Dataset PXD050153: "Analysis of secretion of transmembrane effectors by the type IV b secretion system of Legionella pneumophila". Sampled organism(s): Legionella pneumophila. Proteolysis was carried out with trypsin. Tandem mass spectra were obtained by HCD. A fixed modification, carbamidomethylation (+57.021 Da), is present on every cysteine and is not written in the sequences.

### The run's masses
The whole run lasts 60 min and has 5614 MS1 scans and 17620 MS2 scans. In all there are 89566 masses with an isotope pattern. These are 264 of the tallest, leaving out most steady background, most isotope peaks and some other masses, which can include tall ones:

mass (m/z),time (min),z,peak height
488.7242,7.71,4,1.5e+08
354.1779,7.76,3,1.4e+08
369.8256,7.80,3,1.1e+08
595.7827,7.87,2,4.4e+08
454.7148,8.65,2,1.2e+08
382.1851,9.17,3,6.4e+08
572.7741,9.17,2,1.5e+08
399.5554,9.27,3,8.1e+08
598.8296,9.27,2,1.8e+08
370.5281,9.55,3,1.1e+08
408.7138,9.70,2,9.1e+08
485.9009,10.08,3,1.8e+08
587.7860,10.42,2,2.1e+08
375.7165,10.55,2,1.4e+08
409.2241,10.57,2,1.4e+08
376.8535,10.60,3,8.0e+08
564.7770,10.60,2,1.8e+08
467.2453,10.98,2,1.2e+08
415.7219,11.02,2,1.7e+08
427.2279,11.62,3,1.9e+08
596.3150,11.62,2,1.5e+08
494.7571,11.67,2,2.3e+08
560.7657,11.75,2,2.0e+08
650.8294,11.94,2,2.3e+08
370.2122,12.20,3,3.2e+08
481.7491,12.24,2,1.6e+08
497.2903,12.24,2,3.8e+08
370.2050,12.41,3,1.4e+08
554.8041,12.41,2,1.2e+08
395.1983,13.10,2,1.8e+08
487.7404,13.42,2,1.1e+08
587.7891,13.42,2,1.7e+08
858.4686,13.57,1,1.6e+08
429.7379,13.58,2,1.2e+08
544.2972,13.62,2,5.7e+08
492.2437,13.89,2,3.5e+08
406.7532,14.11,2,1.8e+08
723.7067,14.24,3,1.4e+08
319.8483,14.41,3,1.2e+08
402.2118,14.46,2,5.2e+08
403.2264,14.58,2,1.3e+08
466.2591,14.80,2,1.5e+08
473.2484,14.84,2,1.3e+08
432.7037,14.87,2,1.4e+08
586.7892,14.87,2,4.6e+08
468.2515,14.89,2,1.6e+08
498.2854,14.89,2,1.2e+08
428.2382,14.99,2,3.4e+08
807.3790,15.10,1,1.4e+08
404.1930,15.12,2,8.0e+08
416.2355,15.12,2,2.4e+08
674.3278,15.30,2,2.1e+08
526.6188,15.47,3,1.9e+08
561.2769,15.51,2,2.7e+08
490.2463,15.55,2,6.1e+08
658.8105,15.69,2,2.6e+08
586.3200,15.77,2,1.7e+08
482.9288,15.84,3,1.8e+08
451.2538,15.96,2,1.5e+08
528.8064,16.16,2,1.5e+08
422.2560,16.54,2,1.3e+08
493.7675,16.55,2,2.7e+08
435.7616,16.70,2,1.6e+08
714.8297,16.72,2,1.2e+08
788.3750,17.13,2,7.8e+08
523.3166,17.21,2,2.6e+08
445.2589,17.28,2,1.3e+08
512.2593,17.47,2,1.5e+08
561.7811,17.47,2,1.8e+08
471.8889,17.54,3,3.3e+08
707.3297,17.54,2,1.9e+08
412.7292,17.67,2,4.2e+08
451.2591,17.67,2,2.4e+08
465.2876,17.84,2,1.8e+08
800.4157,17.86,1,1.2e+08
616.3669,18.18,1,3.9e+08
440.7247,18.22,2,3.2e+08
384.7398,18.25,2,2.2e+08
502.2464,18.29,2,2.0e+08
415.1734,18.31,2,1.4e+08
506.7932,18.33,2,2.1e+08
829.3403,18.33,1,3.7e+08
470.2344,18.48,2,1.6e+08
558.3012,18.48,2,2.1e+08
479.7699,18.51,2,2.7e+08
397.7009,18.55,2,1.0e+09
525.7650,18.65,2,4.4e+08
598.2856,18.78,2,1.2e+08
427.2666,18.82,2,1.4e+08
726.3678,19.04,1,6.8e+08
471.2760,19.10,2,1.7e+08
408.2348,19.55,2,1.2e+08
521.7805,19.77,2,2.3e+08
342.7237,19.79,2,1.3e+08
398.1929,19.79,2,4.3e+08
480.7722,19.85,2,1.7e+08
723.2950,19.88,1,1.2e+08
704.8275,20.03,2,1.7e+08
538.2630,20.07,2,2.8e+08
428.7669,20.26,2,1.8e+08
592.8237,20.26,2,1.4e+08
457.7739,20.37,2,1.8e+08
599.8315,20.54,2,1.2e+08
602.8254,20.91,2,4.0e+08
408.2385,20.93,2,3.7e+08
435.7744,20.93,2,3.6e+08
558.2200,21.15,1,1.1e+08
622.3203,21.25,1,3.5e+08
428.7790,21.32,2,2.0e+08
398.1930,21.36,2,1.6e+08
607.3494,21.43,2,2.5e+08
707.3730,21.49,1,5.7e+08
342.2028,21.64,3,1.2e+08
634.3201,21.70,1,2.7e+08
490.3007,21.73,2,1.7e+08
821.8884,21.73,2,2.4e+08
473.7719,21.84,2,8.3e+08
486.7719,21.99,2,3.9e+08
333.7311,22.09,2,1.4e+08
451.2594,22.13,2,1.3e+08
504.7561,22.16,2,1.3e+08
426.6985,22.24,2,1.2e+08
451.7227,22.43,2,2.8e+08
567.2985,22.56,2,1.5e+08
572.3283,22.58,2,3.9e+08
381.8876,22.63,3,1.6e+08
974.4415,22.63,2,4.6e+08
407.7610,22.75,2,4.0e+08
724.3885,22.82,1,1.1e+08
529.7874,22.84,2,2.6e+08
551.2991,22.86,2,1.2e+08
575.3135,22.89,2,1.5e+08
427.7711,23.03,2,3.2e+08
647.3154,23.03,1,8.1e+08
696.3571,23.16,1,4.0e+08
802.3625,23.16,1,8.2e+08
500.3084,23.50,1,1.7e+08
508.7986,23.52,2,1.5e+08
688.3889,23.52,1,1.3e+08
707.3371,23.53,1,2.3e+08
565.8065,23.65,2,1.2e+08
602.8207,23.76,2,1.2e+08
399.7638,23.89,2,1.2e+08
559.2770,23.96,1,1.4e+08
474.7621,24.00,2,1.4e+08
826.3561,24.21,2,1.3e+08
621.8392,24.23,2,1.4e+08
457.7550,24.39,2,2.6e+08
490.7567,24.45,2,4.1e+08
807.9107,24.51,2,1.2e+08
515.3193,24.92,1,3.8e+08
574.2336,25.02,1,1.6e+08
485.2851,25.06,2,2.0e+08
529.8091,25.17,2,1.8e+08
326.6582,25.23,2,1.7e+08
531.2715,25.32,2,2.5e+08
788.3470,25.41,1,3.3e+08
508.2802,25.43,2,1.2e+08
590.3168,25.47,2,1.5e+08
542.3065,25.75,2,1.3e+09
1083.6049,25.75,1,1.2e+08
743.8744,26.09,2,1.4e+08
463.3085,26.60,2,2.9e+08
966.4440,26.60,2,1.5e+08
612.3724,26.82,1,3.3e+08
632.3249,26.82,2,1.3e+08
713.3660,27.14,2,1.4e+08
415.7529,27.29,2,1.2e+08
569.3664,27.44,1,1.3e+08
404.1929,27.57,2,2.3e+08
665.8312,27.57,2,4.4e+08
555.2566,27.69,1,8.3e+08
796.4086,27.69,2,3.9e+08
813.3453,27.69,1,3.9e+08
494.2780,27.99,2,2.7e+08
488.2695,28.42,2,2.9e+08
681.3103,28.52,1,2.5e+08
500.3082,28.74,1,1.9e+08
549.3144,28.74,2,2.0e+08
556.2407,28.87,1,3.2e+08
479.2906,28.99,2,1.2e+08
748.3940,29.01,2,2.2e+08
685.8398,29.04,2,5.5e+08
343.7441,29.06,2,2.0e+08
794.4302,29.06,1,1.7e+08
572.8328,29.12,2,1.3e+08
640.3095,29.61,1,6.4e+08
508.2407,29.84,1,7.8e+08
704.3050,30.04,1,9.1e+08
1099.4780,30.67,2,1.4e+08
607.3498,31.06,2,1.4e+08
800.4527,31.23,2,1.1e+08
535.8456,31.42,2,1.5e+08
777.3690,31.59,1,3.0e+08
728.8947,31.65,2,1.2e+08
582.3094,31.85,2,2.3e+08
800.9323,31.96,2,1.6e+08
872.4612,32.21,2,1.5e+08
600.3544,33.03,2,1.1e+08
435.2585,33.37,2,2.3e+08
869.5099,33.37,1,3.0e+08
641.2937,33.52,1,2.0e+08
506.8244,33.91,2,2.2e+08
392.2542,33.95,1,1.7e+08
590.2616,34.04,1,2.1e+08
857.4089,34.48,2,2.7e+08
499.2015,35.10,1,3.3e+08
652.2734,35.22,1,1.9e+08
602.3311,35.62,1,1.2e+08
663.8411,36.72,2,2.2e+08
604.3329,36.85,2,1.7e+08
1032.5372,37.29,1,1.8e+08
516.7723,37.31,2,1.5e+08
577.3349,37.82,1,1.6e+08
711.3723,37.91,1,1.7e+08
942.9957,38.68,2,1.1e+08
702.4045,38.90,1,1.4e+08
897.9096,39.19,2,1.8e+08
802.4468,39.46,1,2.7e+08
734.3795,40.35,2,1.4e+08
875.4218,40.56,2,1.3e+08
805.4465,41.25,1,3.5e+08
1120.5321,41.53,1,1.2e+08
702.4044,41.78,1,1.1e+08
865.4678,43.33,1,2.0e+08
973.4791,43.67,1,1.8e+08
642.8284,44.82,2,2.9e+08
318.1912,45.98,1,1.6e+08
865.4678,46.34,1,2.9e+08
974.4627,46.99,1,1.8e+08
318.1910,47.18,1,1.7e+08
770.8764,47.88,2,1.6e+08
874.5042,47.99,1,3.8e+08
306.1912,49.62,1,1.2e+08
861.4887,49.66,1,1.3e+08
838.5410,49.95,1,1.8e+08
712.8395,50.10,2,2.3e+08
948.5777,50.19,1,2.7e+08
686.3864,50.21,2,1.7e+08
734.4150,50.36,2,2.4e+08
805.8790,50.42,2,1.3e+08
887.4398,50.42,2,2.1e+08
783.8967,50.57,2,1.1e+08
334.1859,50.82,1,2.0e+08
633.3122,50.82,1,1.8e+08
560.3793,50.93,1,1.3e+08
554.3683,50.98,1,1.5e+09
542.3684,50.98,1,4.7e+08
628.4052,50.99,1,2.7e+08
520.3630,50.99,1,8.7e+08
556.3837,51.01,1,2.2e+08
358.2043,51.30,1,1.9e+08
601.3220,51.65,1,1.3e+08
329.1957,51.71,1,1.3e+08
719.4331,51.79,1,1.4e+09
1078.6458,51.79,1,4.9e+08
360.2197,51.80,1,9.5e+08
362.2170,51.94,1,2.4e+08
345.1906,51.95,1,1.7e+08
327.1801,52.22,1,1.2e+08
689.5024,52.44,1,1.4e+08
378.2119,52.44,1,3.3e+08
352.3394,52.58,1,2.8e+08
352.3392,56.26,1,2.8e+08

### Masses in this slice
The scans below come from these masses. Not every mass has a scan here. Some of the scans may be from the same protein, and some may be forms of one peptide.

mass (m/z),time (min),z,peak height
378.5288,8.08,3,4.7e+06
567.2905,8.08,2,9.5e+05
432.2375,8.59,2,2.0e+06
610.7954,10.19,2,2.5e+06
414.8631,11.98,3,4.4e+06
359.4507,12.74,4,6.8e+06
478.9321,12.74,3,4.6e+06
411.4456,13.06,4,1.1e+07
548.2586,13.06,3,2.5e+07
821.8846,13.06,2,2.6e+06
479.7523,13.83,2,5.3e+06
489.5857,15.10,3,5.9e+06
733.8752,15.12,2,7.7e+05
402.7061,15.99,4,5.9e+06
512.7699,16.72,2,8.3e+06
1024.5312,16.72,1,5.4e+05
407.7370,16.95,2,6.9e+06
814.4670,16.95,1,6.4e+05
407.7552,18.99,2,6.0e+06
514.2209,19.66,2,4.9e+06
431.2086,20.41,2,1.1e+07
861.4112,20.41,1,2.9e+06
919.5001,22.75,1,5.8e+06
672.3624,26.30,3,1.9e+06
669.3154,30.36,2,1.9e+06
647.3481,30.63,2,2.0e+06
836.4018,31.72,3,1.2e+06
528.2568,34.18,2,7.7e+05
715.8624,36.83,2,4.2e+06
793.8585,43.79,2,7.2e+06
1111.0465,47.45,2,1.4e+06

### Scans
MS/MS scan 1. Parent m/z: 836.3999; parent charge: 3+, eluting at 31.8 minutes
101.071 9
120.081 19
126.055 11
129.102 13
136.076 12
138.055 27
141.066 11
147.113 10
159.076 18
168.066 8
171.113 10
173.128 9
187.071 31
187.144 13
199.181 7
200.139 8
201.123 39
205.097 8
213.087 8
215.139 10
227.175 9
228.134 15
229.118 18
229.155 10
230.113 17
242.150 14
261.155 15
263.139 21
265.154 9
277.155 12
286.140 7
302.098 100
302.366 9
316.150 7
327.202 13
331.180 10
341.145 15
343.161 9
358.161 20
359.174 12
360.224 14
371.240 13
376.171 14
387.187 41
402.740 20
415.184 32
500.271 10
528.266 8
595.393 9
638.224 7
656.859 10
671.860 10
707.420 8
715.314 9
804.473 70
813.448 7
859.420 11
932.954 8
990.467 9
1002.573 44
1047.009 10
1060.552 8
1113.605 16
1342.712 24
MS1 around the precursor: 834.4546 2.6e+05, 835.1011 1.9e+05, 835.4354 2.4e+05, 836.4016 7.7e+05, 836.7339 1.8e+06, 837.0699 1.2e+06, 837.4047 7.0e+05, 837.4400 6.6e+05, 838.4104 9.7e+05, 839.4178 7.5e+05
Annotated peaks:
mz,ion
147.113,y1
261.155,y2
360.224,y3
707.420,y6
804.473,y7
402.740,y7^2
1002.573,y9
1342.712,y12
671.860,y12^2
859.420,y16^2
932.954,y17^2
990.467,y18^2
1047.009,y19^2
187.071,b2
302.098,b3
415.184,b4
528.266,b5
129.102,y1-18
1113.605,y10-17
159.076,a2
387.187,a4
500.271,a5
199.181,int(II-28)
201.123,int(DI-28)
205.097,int(FG)
213.087,int(PD)
227.175,int(II)
229.118,int(DI)
327.202,int(IVN)
341.145,int(PDQ)
358.161,int(EDI)
101.071,imm. Q
120.081,imm. F
Peptide call: GEDIIDFGM[Oxidation]GNPDQPTPPHIVNK
Match confidence: confident
Source protein: Aminotransferase (JBK99_05850, A0A378KEY9)

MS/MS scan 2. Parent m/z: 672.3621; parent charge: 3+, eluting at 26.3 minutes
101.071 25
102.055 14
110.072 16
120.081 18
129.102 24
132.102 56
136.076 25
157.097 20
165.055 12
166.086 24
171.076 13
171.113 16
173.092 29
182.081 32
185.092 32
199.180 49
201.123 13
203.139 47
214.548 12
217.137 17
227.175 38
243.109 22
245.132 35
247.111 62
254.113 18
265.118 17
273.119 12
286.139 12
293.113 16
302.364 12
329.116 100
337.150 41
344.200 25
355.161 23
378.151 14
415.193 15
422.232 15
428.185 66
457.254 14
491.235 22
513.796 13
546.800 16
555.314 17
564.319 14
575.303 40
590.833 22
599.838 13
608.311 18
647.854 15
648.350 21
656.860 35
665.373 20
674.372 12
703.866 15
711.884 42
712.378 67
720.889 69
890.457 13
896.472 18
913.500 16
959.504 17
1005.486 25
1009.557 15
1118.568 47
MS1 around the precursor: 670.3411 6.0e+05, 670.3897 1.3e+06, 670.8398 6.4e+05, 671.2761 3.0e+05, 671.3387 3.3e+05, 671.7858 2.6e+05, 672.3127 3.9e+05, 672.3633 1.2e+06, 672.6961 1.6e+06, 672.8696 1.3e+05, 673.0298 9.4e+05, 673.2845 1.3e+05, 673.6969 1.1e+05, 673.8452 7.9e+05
Annotated peaks:
mz,ion
132.102,y1
203.139,y2
575.303,y6
913.500,b8
457.254,b8^2
513.796,b9^2
564.319,b10^2
599.838,b11^2
656.860,b12^2
720.889,b13^2
896.472,b8-17
1009.557,b9-17
555.314,b10-18^2
590.833,b11-18^2
647.854,b12-18^2
648.350,b12-17^2
711.884,b13-18^2
712.378,b13-17^2
101.071,a1
415.193,int(TANQ)
110.072,imm. H
Peptide call: QQVHHLGIITANQPSSTAL
Match confidence: probable
Source protein: ABC transporter substrate-binding protein (JBJ86_08455, A0AAN5T0S6)

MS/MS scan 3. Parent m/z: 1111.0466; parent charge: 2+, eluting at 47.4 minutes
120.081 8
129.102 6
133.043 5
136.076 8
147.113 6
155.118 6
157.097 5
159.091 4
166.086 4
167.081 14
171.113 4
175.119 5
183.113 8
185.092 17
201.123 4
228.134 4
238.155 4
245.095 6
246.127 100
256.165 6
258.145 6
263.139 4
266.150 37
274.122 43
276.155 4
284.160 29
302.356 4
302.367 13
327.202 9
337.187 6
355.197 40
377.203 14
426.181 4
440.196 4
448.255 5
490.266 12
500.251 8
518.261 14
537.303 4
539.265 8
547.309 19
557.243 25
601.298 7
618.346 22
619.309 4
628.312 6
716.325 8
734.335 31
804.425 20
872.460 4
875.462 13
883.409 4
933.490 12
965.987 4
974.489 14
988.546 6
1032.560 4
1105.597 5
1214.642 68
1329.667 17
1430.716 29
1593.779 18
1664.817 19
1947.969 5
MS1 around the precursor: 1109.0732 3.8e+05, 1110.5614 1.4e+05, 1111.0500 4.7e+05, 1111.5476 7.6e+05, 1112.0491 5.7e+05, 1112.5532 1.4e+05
Annotated peaks:
mz,ion
147.113,y1
276.155,y2
377.203,y3
547.309,y5
618.346,y6
804.425,y7
875.462,y8
988.546,y9
1214.642,y11
1329.667,y12
1430.716,y13
1593.779,y14
1664.817,y15
1947.969,y18
974.489,y18^2
274.122,b2
628.312,b6
129.102,y1-18
258.145,y2-18
440.196,b4-18
539.265,b5-18
133.043,a1
246.127,a2
157.097,int(PS-28)
167.081,int(PS-18)
171.113,int(VA)
185.092,int(PS)
266.150,int(PSV-18)
284.160,int(PSV)
355.197,int(PSVA)
500.251,int(ELAW)
518.261,int(PSVAY)
619.309,int(PSVAYT)
136.076,imm. Y
159.091,imm. W
Peptide call: CIPSVAYTDPELAWAGLTEK
Match confidence: confident
Source protein: Dihydrolipoyl dehydrogenase (lpdA, Q5ZVD8)

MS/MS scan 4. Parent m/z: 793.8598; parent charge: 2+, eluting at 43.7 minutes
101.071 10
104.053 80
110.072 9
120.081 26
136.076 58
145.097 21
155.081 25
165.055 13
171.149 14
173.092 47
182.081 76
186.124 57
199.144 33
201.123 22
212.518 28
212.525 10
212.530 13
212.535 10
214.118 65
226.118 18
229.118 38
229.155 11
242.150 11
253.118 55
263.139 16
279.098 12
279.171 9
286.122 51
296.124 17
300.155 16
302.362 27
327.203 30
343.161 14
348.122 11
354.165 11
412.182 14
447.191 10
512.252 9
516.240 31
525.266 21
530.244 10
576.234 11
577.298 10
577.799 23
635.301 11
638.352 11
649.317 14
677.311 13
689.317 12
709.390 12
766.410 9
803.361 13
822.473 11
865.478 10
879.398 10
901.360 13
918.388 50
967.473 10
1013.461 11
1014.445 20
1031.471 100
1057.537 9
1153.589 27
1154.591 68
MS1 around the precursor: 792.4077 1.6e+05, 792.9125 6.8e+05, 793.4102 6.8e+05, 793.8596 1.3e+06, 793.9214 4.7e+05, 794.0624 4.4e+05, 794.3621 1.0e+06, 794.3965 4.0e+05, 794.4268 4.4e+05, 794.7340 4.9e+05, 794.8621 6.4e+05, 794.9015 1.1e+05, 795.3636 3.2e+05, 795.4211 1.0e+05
Annotated peaks:
mz,ion
182.081,y1
253.118,y2
354.165,y3
229.118,b2
300.155,b3
447.191,b4
576.234,b5
689.317,b6
918.388,b8
1031.471,b9
901.360,b8-17
967.473,b9-64
1013.461,b9-18
1014.445,b9-17
201.123,a2
343.161,int(LDN)
348.122,int(EAM[Oxidation])
104.053,imm. M
136.076,imm. Y
Peptide call: VEAM[Oxidation]ELDNLMATAY
Match confidence: confident
Source protein: Succinate dehydrogenase flavoprotein subunit (sdhA, Q5ZY43)

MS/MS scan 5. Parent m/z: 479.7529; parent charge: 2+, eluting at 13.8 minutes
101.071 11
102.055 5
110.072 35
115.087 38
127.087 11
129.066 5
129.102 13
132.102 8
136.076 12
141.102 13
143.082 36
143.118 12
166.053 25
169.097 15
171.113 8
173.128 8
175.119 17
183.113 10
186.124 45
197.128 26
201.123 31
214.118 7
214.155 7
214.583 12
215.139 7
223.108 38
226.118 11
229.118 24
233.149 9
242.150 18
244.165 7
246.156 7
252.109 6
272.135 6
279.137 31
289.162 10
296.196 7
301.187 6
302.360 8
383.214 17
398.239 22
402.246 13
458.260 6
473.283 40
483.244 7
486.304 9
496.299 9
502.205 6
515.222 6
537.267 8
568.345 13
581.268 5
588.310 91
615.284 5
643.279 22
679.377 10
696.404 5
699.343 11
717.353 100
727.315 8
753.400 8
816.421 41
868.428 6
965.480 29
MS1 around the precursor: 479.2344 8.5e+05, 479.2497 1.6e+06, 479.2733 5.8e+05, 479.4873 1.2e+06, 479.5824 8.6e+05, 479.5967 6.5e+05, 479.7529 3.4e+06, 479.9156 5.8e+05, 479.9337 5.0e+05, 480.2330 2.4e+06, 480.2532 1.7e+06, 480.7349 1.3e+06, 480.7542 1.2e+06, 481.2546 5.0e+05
Annotated peaks:
mz,ion
175.119,y1
289.162,y2
402.246,y3
473.283,y4
588.310,y5
717.353,y6
816.421,y7
143.082,b2
242.150,b3
272.135,y2-17
699.343,y6-18
115.087,a2
214.155,a3
102.055,imm. E
Peptide call: AAVEDAINR
Match confidence: confident
Source protein: Aminotransferase (JBK99_05850, A0A378KEY9)

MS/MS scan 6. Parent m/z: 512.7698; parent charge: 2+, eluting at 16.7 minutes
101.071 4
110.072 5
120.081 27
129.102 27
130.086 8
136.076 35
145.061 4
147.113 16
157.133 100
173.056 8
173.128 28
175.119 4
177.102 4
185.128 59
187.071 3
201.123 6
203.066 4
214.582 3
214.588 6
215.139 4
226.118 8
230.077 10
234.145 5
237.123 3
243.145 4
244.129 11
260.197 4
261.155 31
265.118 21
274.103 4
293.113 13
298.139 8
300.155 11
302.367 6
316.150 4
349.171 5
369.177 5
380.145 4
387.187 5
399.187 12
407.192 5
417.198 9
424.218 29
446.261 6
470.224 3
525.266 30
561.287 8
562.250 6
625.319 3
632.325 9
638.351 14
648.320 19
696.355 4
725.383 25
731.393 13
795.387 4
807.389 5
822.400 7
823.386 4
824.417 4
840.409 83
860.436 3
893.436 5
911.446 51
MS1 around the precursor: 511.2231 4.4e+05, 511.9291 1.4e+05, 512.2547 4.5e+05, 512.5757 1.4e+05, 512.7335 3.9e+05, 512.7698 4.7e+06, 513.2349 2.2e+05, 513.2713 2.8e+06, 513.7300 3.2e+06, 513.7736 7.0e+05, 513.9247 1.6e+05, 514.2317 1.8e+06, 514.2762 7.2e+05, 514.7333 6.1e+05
Annotated peaks:
mz,ion
147.113,y1
234.145,y2
349.171,y3
625.319,y5
696.355,y6
824.417,y7
201.123,b2
129.102,y1-18
130.086,y1-17
807.389,y7-17
173.128,a2
101.071,imm. Q
136.076,imm. Y
Peptide call: TVQAYIDSK
Match confidence: probable
Source protein: Uncharacterized protein (C3928_05170, A0A2S6F1Z7)

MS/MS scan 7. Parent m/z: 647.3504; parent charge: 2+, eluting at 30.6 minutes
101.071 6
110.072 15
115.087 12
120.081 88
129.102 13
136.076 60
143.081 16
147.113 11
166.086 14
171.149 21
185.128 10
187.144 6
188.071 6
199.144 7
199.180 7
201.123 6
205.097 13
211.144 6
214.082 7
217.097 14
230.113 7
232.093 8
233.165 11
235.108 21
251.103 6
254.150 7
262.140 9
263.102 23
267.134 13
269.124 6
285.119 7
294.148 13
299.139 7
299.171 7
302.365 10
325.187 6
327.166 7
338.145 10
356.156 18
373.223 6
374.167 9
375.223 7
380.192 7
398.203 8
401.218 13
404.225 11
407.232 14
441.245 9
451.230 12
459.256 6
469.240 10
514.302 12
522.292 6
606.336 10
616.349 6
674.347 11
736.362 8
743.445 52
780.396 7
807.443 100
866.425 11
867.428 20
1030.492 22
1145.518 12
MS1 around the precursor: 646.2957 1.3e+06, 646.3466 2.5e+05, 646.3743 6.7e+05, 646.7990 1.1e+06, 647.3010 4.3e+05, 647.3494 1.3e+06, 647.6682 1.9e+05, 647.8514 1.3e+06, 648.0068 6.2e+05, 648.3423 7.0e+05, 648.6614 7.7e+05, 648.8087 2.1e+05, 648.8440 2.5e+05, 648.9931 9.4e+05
Annotated peaks:
mz,ion
147.113,y1
294.148,y2
407.232,y3
807.443,y7
404.225,y7^2
143.081,b2
230.113,b3
374.167,b5
129.102,y1-18
743.445,y7-64
269.124,b4-18
356.156,b5-18
469.240,b6-18
115.087,a2
214.082,int(SGS-18)
232.093,int(SGS)
401.218,int(PGFV)
514.302,int(PGFVI)
120.081,imm. F
Peptide call: AASGSIPGFVIM[Oxidation]K
Match confidence: confident
Source protein: Lipopolysaccharide export system permease protein LptF (lptF, A0AAN5PES1)

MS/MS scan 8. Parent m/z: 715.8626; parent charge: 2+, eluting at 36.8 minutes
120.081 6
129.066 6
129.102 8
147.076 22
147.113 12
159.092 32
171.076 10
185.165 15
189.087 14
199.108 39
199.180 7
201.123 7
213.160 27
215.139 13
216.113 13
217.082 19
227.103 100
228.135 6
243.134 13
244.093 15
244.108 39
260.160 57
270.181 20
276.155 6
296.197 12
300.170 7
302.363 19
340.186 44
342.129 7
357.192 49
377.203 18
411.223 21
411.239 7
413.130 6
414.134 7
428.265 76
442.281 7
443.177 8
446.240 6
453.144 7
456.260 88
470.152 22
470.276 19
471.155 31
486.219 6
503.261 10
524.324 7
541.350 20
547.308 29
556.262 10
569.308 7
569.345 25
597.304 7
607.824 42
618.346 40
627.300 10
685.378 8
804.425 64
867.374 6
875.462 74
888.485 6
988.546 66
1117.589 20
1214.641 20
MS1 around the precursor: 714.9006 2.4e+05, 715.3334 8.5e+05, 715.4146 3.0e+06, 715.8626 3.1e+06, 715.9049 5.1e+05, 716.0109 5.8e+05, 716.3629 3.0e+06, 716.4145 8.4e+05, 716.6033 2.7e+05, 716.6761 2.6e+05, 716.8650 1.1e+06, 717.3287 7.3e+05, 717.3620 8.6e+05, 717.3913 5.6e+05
Relative to scan 3, this peptide measures about 790.37 Da lighter. The peaks in common include scan 3's y2, y3, y5, y6, y7, y8, y9 and y11.
Annotated peaks:
mz,ion
147.113,y1
276.155,y2
377.203,y3
547.308,y5
618.346,y6
804.425,y7
875.462,y8
988.546,y9
1117.589,y10
1214.641,y11
607.824,y11^2
217.082,b2
443.177,b4
556.262,b5
627.300,b6
129.102,y1-18
189.087,a2
340.186,int(PEL)
342.129,int(DPE)
411.223,int(PELA)
597.304,int(PELAW)
159.092,imm. W
Peptide call: TDPELAWAGLTEK
Match confidence: confident
Source protein: Dihydrolipoyl dehydrogenase (lpdA, Q5ZVD8)

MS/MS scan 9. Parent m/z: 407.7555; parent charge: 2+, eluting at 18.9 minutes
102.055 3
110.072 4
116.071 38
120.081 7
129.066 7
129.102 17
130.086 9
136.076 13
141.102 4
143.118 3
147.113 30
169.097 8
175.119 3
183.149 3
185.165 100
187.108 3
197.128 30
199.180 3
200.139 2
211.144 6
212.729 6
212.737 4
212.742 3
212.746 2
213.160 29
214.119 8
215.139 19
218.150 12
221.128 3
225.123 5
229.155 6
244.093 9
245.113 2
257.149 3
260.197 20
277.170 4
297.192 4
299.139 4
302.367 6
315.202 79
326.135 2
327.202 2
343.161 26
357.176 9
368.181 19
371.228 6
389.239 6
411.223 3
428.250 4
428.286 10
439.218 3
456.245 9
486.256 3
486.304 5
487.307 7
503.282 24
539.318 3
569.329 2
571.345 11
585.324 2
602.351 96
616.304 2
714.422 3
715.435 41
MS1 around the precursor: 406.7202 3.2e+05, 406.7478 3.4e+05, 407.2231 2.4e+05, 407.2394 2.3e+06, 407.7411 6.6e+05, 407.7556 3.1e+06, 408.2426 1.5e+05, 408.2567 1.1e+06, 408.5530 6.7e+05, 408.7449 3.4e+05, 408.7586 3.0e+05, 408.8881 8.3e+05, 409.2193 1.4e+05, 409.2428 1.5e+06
Annotated peaks:
mz,ion
147.113,y1
260.197,y2
389.239,y3
503.282,y4
602.351,y5
715.435,y6
213.160,b2
129.102,y1-18
130.086,y1-17
371.228,y3-18
486.256,y4-17
585.324,y5-17
185.165,a2
214.119,int(VN)
244.093,int(NE)
327.202,int(LVN)
343.161,int(VNE)
357.176,int(NEL)
456.245,int(LVNE)
102.055,imm. E
Peptide call: VLVNELK
Match confidence: confident
Source protein: ABC transporter substrate-binding protein (JBJ86_08455, A0AAN5T0S6)

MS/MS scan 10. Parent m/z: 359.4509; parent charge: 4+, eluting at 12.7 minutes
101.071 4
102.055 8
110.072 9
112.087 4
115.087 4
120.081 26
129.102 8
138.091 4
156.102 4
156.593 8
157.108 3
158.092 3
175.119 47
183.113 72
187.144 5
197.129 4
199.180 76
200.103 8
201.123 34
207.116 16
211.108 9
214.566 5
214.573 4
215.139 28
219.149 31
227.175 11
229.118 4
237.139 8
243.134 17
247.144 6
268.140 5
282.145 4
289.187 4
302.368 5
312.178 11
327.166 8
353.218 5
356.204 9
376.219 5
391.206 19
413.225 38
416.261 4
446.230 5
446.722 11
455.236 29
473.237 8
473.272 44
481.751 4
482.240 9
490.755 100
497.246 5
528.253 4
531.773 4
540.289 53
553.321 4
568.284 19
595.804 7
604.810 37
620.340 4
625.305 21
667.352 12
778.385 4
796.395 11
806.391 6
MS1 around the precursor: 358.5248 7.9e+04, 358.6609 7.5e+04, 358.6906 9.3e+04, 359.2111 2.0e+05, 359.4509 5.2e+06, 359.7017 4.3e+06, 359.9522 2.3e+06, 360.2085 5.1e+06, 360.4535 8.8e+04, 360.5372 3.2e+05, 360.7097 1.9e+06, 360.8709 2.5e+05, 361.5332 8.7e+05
Annotated peaks:
mz,ion
175.119,y1
312.178,y2
156.593,y2^2
413.225,y3
207.116,y3^2
528.253,y4
625.305,y5
391.206,y6^2
455.236,y7^2
490.755,y8^2
540.289,y9^2
604.810,y10^2
227.175,b2
157.108,y1-18
158.092,y1-17
446.230,y7-18^2
446.722,y7-17^2
481.751,y8-18^2
482.240,y8-17^2
531.773,y9-17^2
595.804,y10-18^2
199.180,a2
200.103,int(AQ)
201.123,int(EV-28)
211.108,int(EV-18)
215.139,int(IE-28)
229.118,int(EV)
243.134,int(IE)
356.204,int(AQR)
497.246,int(QRPD)
101.071,imm. Q
102.055,imm. E
110.072,imm. H
112.087,imm. R-17
Peptide call: LIEVAQRPDTHR
Match confidence: confident
Source protein: Aminotransferase (JBK99_05850, A0A378KEY9)

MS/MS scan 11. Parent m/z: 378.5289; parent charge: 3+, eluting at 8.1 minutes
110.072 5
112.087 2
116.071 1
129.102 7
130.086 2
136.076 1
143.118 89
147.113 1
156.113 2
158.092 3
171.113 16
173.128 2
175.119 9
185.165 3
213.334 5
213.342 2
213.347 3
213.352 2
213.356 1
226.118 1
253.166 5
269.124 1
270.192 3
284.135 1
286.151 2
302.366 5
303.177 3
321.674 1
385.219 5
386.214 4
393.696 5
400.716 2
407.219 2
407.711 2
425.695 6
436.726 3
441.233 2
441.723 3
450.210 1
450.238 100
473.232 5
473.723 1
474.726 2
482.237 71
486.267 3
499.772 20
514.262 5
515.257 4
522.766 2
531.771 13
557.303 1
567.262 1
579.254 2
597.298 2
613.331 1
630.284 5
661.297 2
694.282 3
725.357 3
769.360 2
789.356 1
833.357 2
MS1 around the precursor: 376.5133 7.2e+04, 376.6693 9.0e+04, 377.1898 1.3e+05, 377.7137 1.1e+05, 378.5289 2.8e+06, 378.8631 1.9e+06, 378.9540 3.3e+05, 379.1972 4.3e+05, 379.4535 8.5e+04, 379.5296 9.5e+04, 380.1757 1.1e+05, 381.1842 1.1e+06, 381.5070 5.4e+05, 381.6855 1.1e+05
Annotated peaks:
mz,ion
175.119,y1
303.177,y2
450.210,y3
579.254,y4
694.282,y5
425.695,y6^2
482.237,y7^2
531.771,y8^2
171.113,b2
158.092,y1-17
286.151,y2-17
386.214,y3-64
515.257,y4-64
630.284,y5-64
833.357,y6-17
393.696,y6-64^2
450.238,y7-64^2
473.232,y7-18^2
473.723,y7-17^2
499.772,y8-64^2
522.766,y8-18^2
143.118,a2
270.192,int(IR)
385.219,int(IRD)
514.262,int(IRDE)
112.087,imm. R-17
Peptide call: AVIRDEM[Oxidation]QR
Match confidence: confident
Source protein: Succinate dehydrogenase flavoprotein subunit (sdhA, Q5ZY43)

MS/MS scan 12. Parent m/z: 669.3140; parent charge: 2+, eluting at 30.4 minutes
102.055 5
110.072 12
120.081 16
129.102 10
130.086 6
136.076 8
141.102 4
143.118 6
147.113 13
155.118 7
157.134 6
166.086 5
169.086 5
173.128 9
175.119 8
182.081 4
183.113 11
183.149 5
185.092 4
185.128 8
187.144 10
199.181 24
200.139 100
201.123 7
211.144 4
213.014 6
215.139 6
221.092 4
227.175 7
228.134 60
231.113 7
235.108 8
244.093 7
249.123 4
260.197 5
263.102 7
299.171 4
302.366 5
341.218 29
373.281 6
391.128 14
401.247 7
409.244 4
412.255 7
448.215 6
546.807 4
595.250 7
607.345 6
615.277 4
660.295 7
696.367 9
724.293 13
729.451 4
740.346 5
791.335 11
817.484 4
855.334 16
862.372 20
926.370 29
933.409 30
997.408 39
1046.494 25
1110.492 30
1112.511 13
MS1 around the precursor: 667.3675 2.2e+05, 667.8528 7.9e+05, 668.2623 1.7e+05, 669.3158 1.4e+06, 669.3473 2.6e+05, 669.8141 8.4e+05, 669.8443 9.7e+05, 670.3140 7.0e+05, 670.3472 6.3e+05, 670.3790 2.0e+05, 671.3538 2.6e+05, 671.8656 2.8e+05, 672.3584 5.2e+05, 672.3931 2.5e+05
Annotated peaks:
mz,ion
175.119,y1
448.215,y4
595.250,y5
724.293,y6
855.334,y7
926.370,y8
997.408,y9
1110.492,y10
228.134,b2
341.218,b3
412.255,b4
660.295,y6-64
791.335,y7-64
862.372,y8-64
933.409,y9-64
1046.494,y10-64
200.139,a2
157.134,int(LA-28)
185.128,int(LA)
199.181,int(IL-28)
227.175,int(IL)
102.055,imm. E
Peptide call: NILAAMEM[Oxidation]GSER
Match confidence: confident
Source protein: ABC transporter substrate-binding protein (JBJ86_08455, A0AAN5T0S6)

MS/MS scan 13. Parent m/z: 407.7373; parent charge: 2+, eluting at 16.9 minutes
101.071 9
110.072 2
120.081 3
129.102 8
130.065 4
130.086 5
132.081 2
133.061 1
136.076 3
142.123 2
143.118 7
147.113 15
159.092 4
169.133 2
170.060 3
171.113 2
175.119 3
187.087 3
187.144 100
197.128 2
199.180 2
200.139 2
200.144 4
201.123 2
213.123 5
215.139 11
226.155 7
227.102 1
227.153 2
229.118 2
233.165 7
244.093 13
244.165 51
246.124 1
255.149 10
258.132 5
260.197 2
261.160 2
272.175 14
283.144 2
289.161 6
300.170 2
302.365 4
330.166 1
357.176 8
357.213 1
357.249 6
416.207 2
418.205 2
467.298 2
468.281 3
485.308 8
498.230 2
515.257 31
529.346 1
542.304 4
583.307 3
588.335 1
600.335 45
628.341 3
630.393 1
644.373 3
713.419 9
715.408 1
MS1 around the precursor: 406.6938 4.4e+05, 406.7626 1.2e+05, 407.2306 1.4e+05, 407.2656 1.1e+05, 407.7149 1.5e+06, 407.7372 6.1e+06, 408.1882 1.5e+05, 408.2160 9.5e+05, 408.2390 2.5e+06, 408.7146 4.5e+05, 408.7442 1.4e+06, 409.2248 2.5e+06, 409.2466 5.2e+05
Annotated peaks:
mz,ion
147.113,y1
244.165,y2
357.249,y3
485.308,y4
600.335,y5
713.419,y6
357.213,y6^2
215.139,b2
330.166,b3
129.102,y1-18
130.086,y1-17
226.155,y2-18
467.298,y4-18
468.281,y4-17
583.307,y5-17
197.128,b2-18
187.144,a2
201.123,int(LD-28)
229.118,int(LD)
244.093,int(DQ)
357.176,int(LDQ)
101.071,imm. Q
Peptide call: TLDQLPK
Match confidence: confident
Source protein: ABC transporter substrate-binding protein (JBJ86_08455, A0AAN5T0S6)

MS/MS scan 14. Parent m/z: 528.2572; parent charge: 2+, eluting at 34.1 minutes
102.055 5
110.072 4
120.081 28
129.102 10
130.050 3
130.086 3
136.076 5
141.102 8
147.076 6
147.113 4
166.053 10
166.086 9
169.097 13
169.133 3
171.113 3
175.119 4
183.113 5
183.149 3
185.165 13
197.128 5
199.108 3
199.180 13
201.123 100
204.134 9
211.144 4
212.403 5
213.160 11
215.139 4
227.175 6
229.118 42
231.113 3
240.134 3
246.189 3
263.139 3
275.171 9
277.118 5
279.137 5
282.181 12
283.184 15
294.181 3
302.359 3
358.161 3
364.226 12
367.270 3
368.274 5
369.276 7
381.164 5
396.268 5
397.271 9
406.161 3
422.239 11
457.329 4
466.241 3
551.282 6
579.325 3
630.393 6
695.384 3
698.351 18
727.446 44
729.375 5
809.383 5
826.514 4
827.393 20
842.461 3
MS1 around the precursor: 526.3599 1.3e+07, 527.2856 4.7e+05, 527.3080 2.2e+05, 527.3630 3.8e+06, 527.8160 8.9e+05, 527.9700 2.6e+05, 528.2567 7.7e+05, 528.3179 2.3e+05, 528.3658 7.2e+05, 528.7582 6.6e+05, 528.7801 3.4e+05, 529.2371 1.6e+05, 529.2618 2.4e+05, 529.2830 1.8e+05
Annotated peaks:
mz,ion
147.113,y1
204.134,y2
275.171,y3
422.239,y4
551.282,y5
698.351,y6
827.393,y7
229.118,b2
358.161,b3
129.102,y1-18
130.086,y1-17
809.383,y7-18
201.123,a2
277.118,int(EF)
406.161,int(EFE)
102.055,imm. E
120.081,imm. F
Peptide call: DLEFEFAGK
Match confidence: confident
Source protein: Oligoketide cyclase/lipid transport protein (ratA, A0A131MLJ1)

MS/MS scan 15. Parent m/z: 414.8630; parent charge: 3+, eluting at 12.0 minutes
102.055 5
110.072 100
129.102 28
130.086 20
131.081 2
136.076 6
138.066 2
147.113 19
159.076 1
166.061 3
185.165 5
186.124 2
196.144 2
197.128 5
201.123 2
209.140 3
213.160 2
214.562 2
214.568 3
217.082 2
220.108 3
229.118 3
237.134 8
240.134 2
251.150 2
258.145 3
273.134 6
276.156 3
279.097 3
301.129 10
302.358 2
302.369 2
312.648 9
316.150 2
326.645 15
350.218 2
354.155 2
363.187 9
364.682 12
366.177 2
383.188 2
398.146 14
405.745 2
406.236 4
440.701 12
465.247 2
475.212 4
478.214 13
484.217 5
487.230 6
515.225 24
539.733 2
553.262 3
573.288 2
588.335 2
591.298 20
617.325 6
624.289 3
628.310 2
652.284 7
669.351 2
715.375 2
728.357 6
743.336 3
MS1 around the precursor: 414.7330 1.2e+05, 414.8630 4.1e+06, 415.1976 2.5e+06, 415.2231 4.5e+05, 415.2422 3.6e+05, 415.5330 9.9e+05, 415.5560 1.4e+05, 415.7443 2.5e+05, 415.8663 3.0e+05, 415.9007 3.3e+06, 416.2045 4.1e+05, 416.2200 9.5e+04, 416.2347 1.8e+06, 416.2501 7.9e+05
Annotated peaks:
mz,ion
147.113,y1
276.156,y2
363.187,y3
478.214,y4
591.298,y5
728.357,y6
364.682,y6^2
553.262,y9^2
301.129,b2
515.225,b4
652.284,b5
326.645,b5^2
383.188,b6^2
440.701,b7^2
484.217,b8^2
129.102,y1-18
130.086,y1-17
258.145,y2-18
573.288,y5-18
398.146,b3-18
475.212,b8-18^2
539.733,b9-18^2
273.134,a2
487.230,a4
624.289,a5
201.123,int(LD-28)
209.140,int(VH-28)
217.082,int(SE)
229.118,int(LD)
237.134,int(VH)
251.150,int(HL)
279.097,int(YD)
316.150,int(LDS)
350.218,int(VHL)
366.177,int(HLD)
465.247,int(DVHL)
102.055,imm. E
110.072,imm. H
136.076,imm. Y
Peptide call: HYDVHLDSEK
Match confidence: confident
Source protein: Aminotransferase (JBK99_05850, A0A378KEY9)

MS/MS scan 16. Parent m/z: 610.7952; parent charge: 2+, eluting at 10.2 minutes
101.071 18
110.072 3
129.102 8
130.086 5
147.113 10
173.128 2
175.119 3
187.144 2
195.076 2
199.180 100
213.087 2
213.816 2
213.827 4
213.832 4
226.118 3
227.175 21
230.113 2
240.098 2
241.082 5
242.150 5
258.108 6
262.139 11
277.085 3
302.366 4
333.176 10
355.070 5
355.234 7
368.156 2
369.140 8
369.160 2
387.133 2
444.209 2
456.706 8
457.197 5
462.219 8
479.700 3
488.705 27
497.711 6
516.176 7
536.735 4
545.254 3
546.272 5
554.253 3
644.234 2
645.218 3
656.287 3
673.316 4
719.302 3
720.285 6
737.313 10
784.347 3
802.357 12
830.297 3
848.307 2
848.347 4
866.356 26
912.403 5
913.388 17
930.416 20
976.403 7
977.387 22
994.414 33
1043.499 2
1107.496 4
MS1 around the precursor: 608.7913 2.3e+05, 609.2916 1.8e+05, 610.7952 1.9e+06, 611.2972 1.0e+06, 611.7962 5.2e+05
Annotated peaks:
mz,ion
147.113,y1
262.139,y2
333.176,y3
462.219,y4
737.313,y6
369.160,y6^2
866.356,y7
994.414,y8
497.711,y8^2
1107.496,y9
554.253,y9^2
227.175,b2
355.234,b3
129.102,y1-18
130.086,y1-17
444.209,y4-18
545.254,y5-64
673.316,y6-64
719.302,y6-18
720.285,y6-17
802.357,y7-64
848.347,y7-18
930.416,y8-64
976.403,y8-18
977.387,y8-17
488.705,y8-18^2
1043.499,y9-64
199.180,a2
230.113,int(QE-28)
240.098,int(QE-18)
242.150,int(IQ)
258.108,int(QE)
277.085,int(M[Oxidation]E)
101.071,imm. Q
Peptide call: LIQEQM[Oxidation]EADK
Match confidence: confident
Source protein: ABC transporter substrate-binding protein (JBJ86_08455, A0AAN5T0S6)

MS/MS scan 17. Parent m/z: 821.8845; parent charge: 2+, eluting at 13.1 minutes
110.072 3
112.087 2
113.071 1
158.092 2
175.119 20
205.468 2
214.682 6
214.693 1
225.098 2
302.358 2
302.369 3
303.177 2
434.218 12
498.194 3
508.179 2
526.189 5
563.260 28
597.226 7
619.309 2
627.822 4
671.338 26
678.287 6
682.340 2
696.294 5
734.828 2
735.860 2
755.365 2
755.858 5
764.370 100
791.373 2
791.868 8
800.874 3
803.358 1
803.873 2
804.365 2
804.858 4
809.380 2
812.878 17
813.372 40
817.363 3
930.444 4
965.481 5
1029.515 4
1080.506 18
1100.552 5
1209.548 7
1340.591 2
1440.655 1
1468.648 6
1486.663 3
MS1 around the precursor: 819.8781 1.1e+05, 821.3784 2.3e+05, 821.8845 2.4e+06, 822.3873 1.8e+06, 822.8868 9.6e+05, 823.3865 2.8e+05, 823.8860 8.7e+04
Annotated peaks:
mz,ion
175.119,y1
303.177,y2
434.218,y3
563.260,y4
678.287,y5
627.822,y10^2
671.338,y11^2
735.860,y12^2
764.370,y13^2
526.189,b5
597.226,b6
696.294,b7
809.380,b8
965.481,b9
1080.506,b10
1209.548,b11
1340.591,b12
1468.648,b13
734.828,b13^2
158.092,y1-17
817.363,y6-17
930.444,y7-17
1029.515,y8-17
1100.552,y9-17
619.309,y10-17^2
755.365,y13-18^2
755.858,y13-17^2
508.179,b5-18
791.373,b8-18
498.194,a5
1440.655,a13
812.878,prec-18^2
813.372,prec-17^2
225.098,int(SH)
110.072,imm. H
112.087,imm. R-17
Peptide call: DGESHAVIRDEMQR
Match confidence: confident
Source protein: Succinate dehydrogenase flavoprotein subunit (sdhA, Q5ZY43)

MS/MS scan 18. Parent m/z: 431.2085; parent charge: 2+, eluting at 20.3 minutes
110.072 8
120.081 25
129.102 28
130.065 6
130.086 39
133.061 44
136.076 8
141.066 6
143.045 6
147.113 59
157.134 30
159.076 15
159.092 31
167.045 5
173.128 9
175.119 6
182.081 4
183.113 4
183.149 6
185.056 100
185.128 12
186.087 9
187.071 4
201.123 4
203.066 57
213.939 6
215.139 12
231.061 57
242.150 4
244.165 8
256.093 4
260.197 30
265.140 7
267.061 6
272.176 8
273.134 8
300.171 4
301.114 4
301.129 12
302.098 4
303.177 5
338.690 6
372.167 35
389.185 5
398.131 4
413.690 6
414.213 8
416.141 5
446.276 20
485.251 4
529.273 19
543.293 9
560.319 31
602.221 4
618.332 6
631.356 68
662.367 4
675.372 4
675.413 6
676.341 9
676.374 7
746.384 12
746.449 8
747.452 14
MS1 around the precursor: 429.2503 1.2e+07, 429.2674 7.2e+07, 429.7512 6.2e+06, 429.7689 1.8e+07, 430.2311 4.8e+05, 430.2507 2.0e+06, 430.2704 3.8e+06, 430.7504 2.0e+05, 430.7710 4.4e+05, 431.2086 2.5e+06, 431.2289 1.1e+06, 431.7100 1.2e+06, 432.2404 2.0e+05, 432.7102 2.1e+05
Annotated peaks:
mz,ion
147.113,y1
260.197,y2
446.276,y3
560.319,y4
631.356,y5
746.384,y6
231.061,b2
302.098,b3
416.141,b4
602.221,b5
129.102,y1-18
130.086,y1-17
543.293,y4-17
398.131,b4-18
203.066,a2
159.076,int(DA-28)
186.087,int(AN)
187.071,int(DA)
272.176,int(WI-28)
273.134,int(NW-28)
300.171,int(WI)
301.114,int(DAN)
301.129,int(NW)
372.167,int(ANW)
414.213,int(NWI)
485.251,int(ANWI)
159.092,imm. W
Peptide call: DDANWIK
Match confidence: confident
Source protein: Succinate dehydrogenase flavoprotein subunit (sdhA, Q5ZY43)

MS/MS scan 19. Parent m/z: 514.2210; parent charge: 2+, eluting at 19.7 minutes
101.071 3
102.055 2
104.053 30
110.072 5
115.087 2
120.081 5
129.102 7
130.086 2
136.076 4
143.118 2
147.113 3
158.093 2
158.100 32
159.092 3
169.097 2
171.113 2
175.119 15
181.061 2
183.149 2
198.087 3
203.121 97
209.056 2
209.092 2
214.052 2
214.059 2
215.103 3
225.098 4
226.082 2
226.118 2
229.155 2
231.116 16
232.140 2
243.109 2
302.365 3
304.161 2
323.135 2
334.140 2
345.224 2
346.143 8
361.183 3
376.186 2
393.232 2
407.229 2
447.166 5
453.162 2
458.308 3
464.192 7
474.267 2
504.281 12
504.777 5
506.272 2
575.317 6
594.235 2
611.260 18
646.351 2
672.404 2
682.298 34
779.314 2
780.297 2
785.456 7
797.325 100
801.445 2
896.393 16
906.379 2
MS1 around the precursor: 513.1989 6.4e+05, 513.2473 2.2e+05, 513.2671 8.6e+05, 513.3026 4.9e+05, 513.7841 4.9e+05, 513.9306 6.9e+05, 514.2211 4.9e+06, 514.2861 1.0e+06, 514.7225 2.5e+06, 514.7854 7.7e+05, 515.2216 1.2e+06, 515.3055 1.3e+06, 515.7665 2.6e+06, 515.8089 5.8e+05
Annotated peaks:
mz,ion
175.119,y1
304.161,y2
464.192,y3
611.260,y4
682.298,y5
797.325,y6
896.393,y7
231.116,b2
346.143,b3
158.093,y1-17
447.166,y3-17
594.235,y4-17
779.314,y6-18
780.297,y6-17
203.121,a2
215.103,int(VD)
334.140,int(DAF)
102.055,imm. E
104.053,imm. M
120.081,imm. F
Peptide call: MVDAFCER
Match confidence: confident
Source protein: Oligoketide cyclase/lipid transport protein (ratA, A0A131MLJ1)

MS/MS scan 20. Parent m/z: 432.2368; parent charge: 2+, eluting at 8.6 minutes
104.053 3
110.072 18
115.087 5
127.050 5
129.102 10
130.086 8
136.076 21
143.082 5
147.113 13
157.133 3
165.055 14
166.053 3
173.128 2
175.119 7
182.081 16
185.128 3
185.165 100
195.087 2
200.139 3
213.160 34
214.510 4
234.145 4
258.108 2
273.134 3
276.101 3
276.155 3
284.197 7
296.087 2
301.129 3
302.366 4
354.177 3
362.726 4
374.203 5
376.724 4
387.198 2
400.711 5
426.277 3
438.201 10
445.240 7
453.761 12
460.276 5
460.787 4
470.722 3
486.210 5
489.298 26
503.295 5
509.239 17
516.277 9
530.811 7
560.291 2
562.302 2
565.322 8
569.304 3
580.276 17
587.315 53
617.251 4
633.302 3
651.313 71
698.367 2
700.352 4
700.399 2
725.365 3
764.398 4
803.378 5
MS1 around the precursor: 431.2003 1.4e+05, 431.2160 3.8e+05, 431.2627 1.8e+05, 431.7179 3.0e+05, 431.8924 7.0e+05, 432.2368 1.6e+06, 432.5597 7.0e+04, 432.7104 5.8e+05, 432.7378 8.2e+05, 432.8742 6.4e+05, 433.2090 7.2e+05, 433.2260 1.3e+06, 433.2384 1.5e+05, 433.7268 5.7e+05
Annotated peaks:
mz,ion
147.113,y1
234.145,y2
438.201,y4
509.239,y5
580.276,y6
651.313,y7
764.398,y8
213.160,b2
284.197,b3
129.102,y1-18
130.086,y1-17
374.203,y4-64
445.240,y5-64
516.277,y6-64
587.315,y7-64
633.302,y7-18
700.399,y8-64
185.165,a2
115.087,int(AA-28)
143.082,int(AA)
157.133,int(IA-28)
185.128,int(IA)
276.101,int(AGM[Oxidation])
104.053,imm. M
Peptide call: VIAAAGM[Oxidation]SK
Match confidence: confident
Source protein: Oligoketide cyclase/lipid transport protein (ratA, A0A131MLJ1)

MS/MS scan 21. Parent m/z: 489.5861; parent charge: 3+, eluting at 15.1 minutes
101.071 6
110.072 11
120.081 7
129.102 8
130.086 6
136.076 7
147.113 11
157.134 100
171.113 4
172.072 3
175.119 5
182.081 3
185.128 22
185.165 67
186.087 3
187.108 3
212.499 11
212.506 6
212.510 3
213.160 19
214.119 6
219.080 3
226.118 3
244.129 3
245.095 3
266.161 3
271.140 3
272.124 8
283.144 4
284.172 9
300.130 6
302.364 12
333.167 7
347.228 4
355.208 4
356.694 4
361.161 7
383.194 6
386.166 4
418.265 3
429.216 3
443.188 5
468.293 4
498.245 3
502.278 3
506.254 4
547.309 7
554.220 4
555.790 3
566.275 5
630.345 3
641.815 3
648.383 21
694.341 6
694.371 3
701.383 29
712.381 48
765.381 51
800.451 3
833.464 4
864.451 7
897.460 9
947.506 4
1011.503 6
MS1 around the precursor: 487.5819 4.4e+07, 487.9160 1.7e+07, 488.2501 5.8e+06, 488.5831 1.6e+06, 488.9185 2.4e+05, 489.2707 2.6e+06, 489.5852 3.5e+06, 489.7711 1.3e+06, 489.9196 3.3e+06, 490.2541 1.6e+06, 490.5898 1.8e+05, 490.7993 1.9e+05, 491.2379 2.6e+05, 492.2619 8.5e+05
Annotated peaks:
mz,ion
147.113,y1
284.172,y2
355.208,y3
468.293,y4
712.381,y6
356.694,y6^2
897.460,y8
1011.503,y9
506.254,y9^2
555.790,y10^2
641.815,y12^2
185.128,b2
129.102,y1-18
130.086,y1-17
266.161,y2-18
648.383,y6-64
833.464,y8-64
947.506,y9-64
157.134,a2
271.140,int(VNG)
272.124,int(GDV)
300.130,int(NGQ)
386.166,int(GDVN)
429.216,int(PM[Oxidation]LA)
566.275,int(PM[Oxidation]LAH)
101.071,imm. Q
110.072,imm. H
Peptide call: AIGDVNGQPM[Oxidation]LAHK
Match confidence: confident
Source protein: Dihydrolipoyl dehydrogenase (lpdA, Q5ZVD8)

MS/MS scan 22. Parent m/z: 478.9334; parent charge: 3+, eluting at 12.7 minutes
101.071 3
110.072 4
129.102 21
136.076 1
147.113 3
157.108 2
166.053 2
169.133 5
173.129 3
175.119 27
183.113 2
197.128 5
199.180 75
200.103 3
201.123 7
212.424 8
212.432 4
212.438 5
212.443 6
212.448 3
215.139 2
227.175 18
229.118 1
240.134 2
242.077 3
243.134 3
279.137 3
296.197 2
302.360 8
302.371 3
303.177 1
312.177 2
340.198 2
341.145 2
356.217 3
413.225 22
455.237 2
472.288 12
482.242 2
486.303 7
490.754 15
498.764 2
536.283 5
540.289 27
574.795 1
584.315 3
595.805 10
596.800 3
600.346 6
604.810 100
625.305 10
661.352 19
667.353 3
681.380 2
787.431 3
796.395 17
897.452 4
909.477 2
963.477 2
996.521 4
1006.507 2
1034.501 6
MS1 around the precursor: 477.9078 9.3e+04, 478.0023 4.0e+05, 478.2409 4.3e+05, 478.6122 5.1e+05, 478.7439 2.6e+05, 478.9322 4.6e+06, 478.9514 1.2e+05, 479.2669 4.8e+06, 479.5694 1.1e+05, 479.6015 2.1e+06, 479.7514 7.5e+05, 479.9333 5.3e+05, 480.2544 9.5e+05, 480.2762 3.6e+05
The same neutral mass as scan 10, in a different charge state and at about the same time. Recurring here: that scan's y1, y2, y3, y5, y7^2, y8^2, y9^2 and y10^2.
Annotated peaks:
mz,ion
175.119,y1
312.177,y2
413.225,y3
625.305,y5
455.237,y7^2
490.754,y8^2
540.289,y9^2
604.810,y10^2
661.352,y11^2
227.175,b2
356.217,b3
157.108,y1-18
963.477,y8-17
482.242,y8-17^2
595.805,y10-18^2
199.180,a2
200.103,int(AQ)
201.123,int(EV-28)
215.139,int(IE-28)
229.118,int(EV)
243.134,int(IE)
101.071,imm. Q
110.072,imm. H
Peptide call: LIEVAQRPDTHR
Match confidence: confident
Source protein: Aminotransferase (JBK99_05850, A0A378KEY9)

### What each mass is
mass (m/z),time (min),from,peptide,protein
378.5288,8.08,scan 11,AVIRDEM[Oxidation]QR,sdhA
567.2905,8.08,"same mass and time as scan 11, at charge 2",AVIRDEM[Oxidation]QR,sdhA
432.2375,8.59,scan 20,VIAAAGM[Oxidation]SK,ratA
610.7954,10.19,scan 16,LIQEQM[Oxidation]EADK,ABC transporter substrate-binding protein (A0AAN5T0S6)
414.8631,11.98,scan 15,HYDVHLDSEK,Aminotransferase (A0A378KEY9)
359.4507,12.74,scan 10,LIEVAQRPDTHR,Aminotransferase (A0A378KEY9)
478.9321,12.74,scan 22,LIEVAQRPDTHR,Aminotransferase (A0A378KEY9)
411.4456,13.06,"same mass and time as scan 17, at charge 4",DGESHAVIRDEMQR,sdhA
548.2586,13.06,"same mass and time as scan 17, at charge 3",DGESHAVIRDEMQR,sdhA
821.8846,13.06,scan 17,DGESHAVIRDEMQR,sdhA
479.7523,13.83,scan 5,AAVEDAINR,Aminotransferase (A0A378KEY9)
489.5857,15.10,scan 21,AIGDVNGQPM[Oxidation]LAHK,lpdA
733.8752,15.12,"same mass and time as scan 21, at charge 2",AIGDVNGQPM[Oxidation]LAHK,lpdA
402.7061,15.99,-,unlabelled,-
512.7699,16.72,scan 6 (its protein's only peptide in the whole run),TVQAYIDSK,Uncharacterized protein (A0A2S6F1Z7) (rests on one peptide)
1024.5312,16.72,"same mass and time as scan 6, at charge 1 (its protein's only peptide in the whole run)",TVQAYIDSK,Uncharacterized protein (A0A2S6F1Z7) (rests on one peptide)
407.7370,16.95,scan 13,TLDQLPK,ABC transporter substrate-binding protein (A0AAN5T0S6)
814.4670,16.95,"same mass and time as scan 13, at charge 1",TLDQLPK,ABC transporter substrate-binding protein (A0AAN5T0S6)
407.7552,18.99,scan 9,VLVNELK,ABC transporter substrate-binding protein (A0AAN5T0S6)
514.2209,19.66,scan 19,MVDAFCER,ratA
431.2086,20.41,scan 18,DDANWIK,sdhA
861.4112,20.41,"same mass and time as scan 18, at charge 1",DDANWIK,sdhA
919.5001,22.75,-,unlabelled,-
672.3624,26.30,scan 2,QQVHHLGIITANQPSSTAL,ABC transporter substrate-binding protein (A0AAN5T0S6)
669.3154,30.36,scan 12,NILAAMEM[Oxidation]GSER,ABC transporter substrate-binding protein (A0AAN5T0S6)
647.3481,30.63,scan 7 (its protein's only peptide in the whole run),AASGSIPGFVIM[Oxidation]K,lptF (rests on one peptide)
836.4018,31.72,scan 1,GEDIIDFGM[Oxidation]GNPDQPTPPHIVNK,Aminotransferase (A0A378KEY9)
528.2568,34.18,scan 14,DLEFEFAGK,ratA
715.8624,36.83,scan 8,TDPELAWAGLTEK,lpdA
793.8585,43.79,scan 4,VEAM[Oxidation]ELDNLMATAY,sdhA
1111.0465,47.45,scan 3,CIPSVAYTDPELAWAGLTEK,lpdA

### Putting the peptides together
- Scans 1, 5, 10, 15 and 22: 4 peptides of Aminotransferase (JBK99_05850, A0A378KEY9). These scans cover residues 29-63, 84-93 and 153-161 of its 397 residues.
- Scans 2, 9, 12, 13 and 16: 5 peptides of ABC transporter substrate-binding protein (JBJ86_08455, A0AAN5T0S6). These scans cover residues 80-91, 103-109, 179-185, 187-205 and 260-269 of its 392 residues.
- Scans 3, 8 and 21: 3 peptides of Dihydrolipoyl dehydrogenase (lpdA, Q5ZVD8). These scans cover residues 315-328 and 351-370 of its 479 residues.
- Scans 4, 11, 17 and 18: 4 peptides of Succinate dehydrogenase flavoprotein subunit (sdhA, Q5ZY43). These scans cover residues 453-466, 512-525 and 550-556 of its 589 residues.
- Scans 14, 19 and 20: 3 peptides of Oligoketide cyclase/lipid transport protein (ratA, A0A131MLJ1). These scans cover residues 52-60, 104-112 and 129-136 of its 144 residues.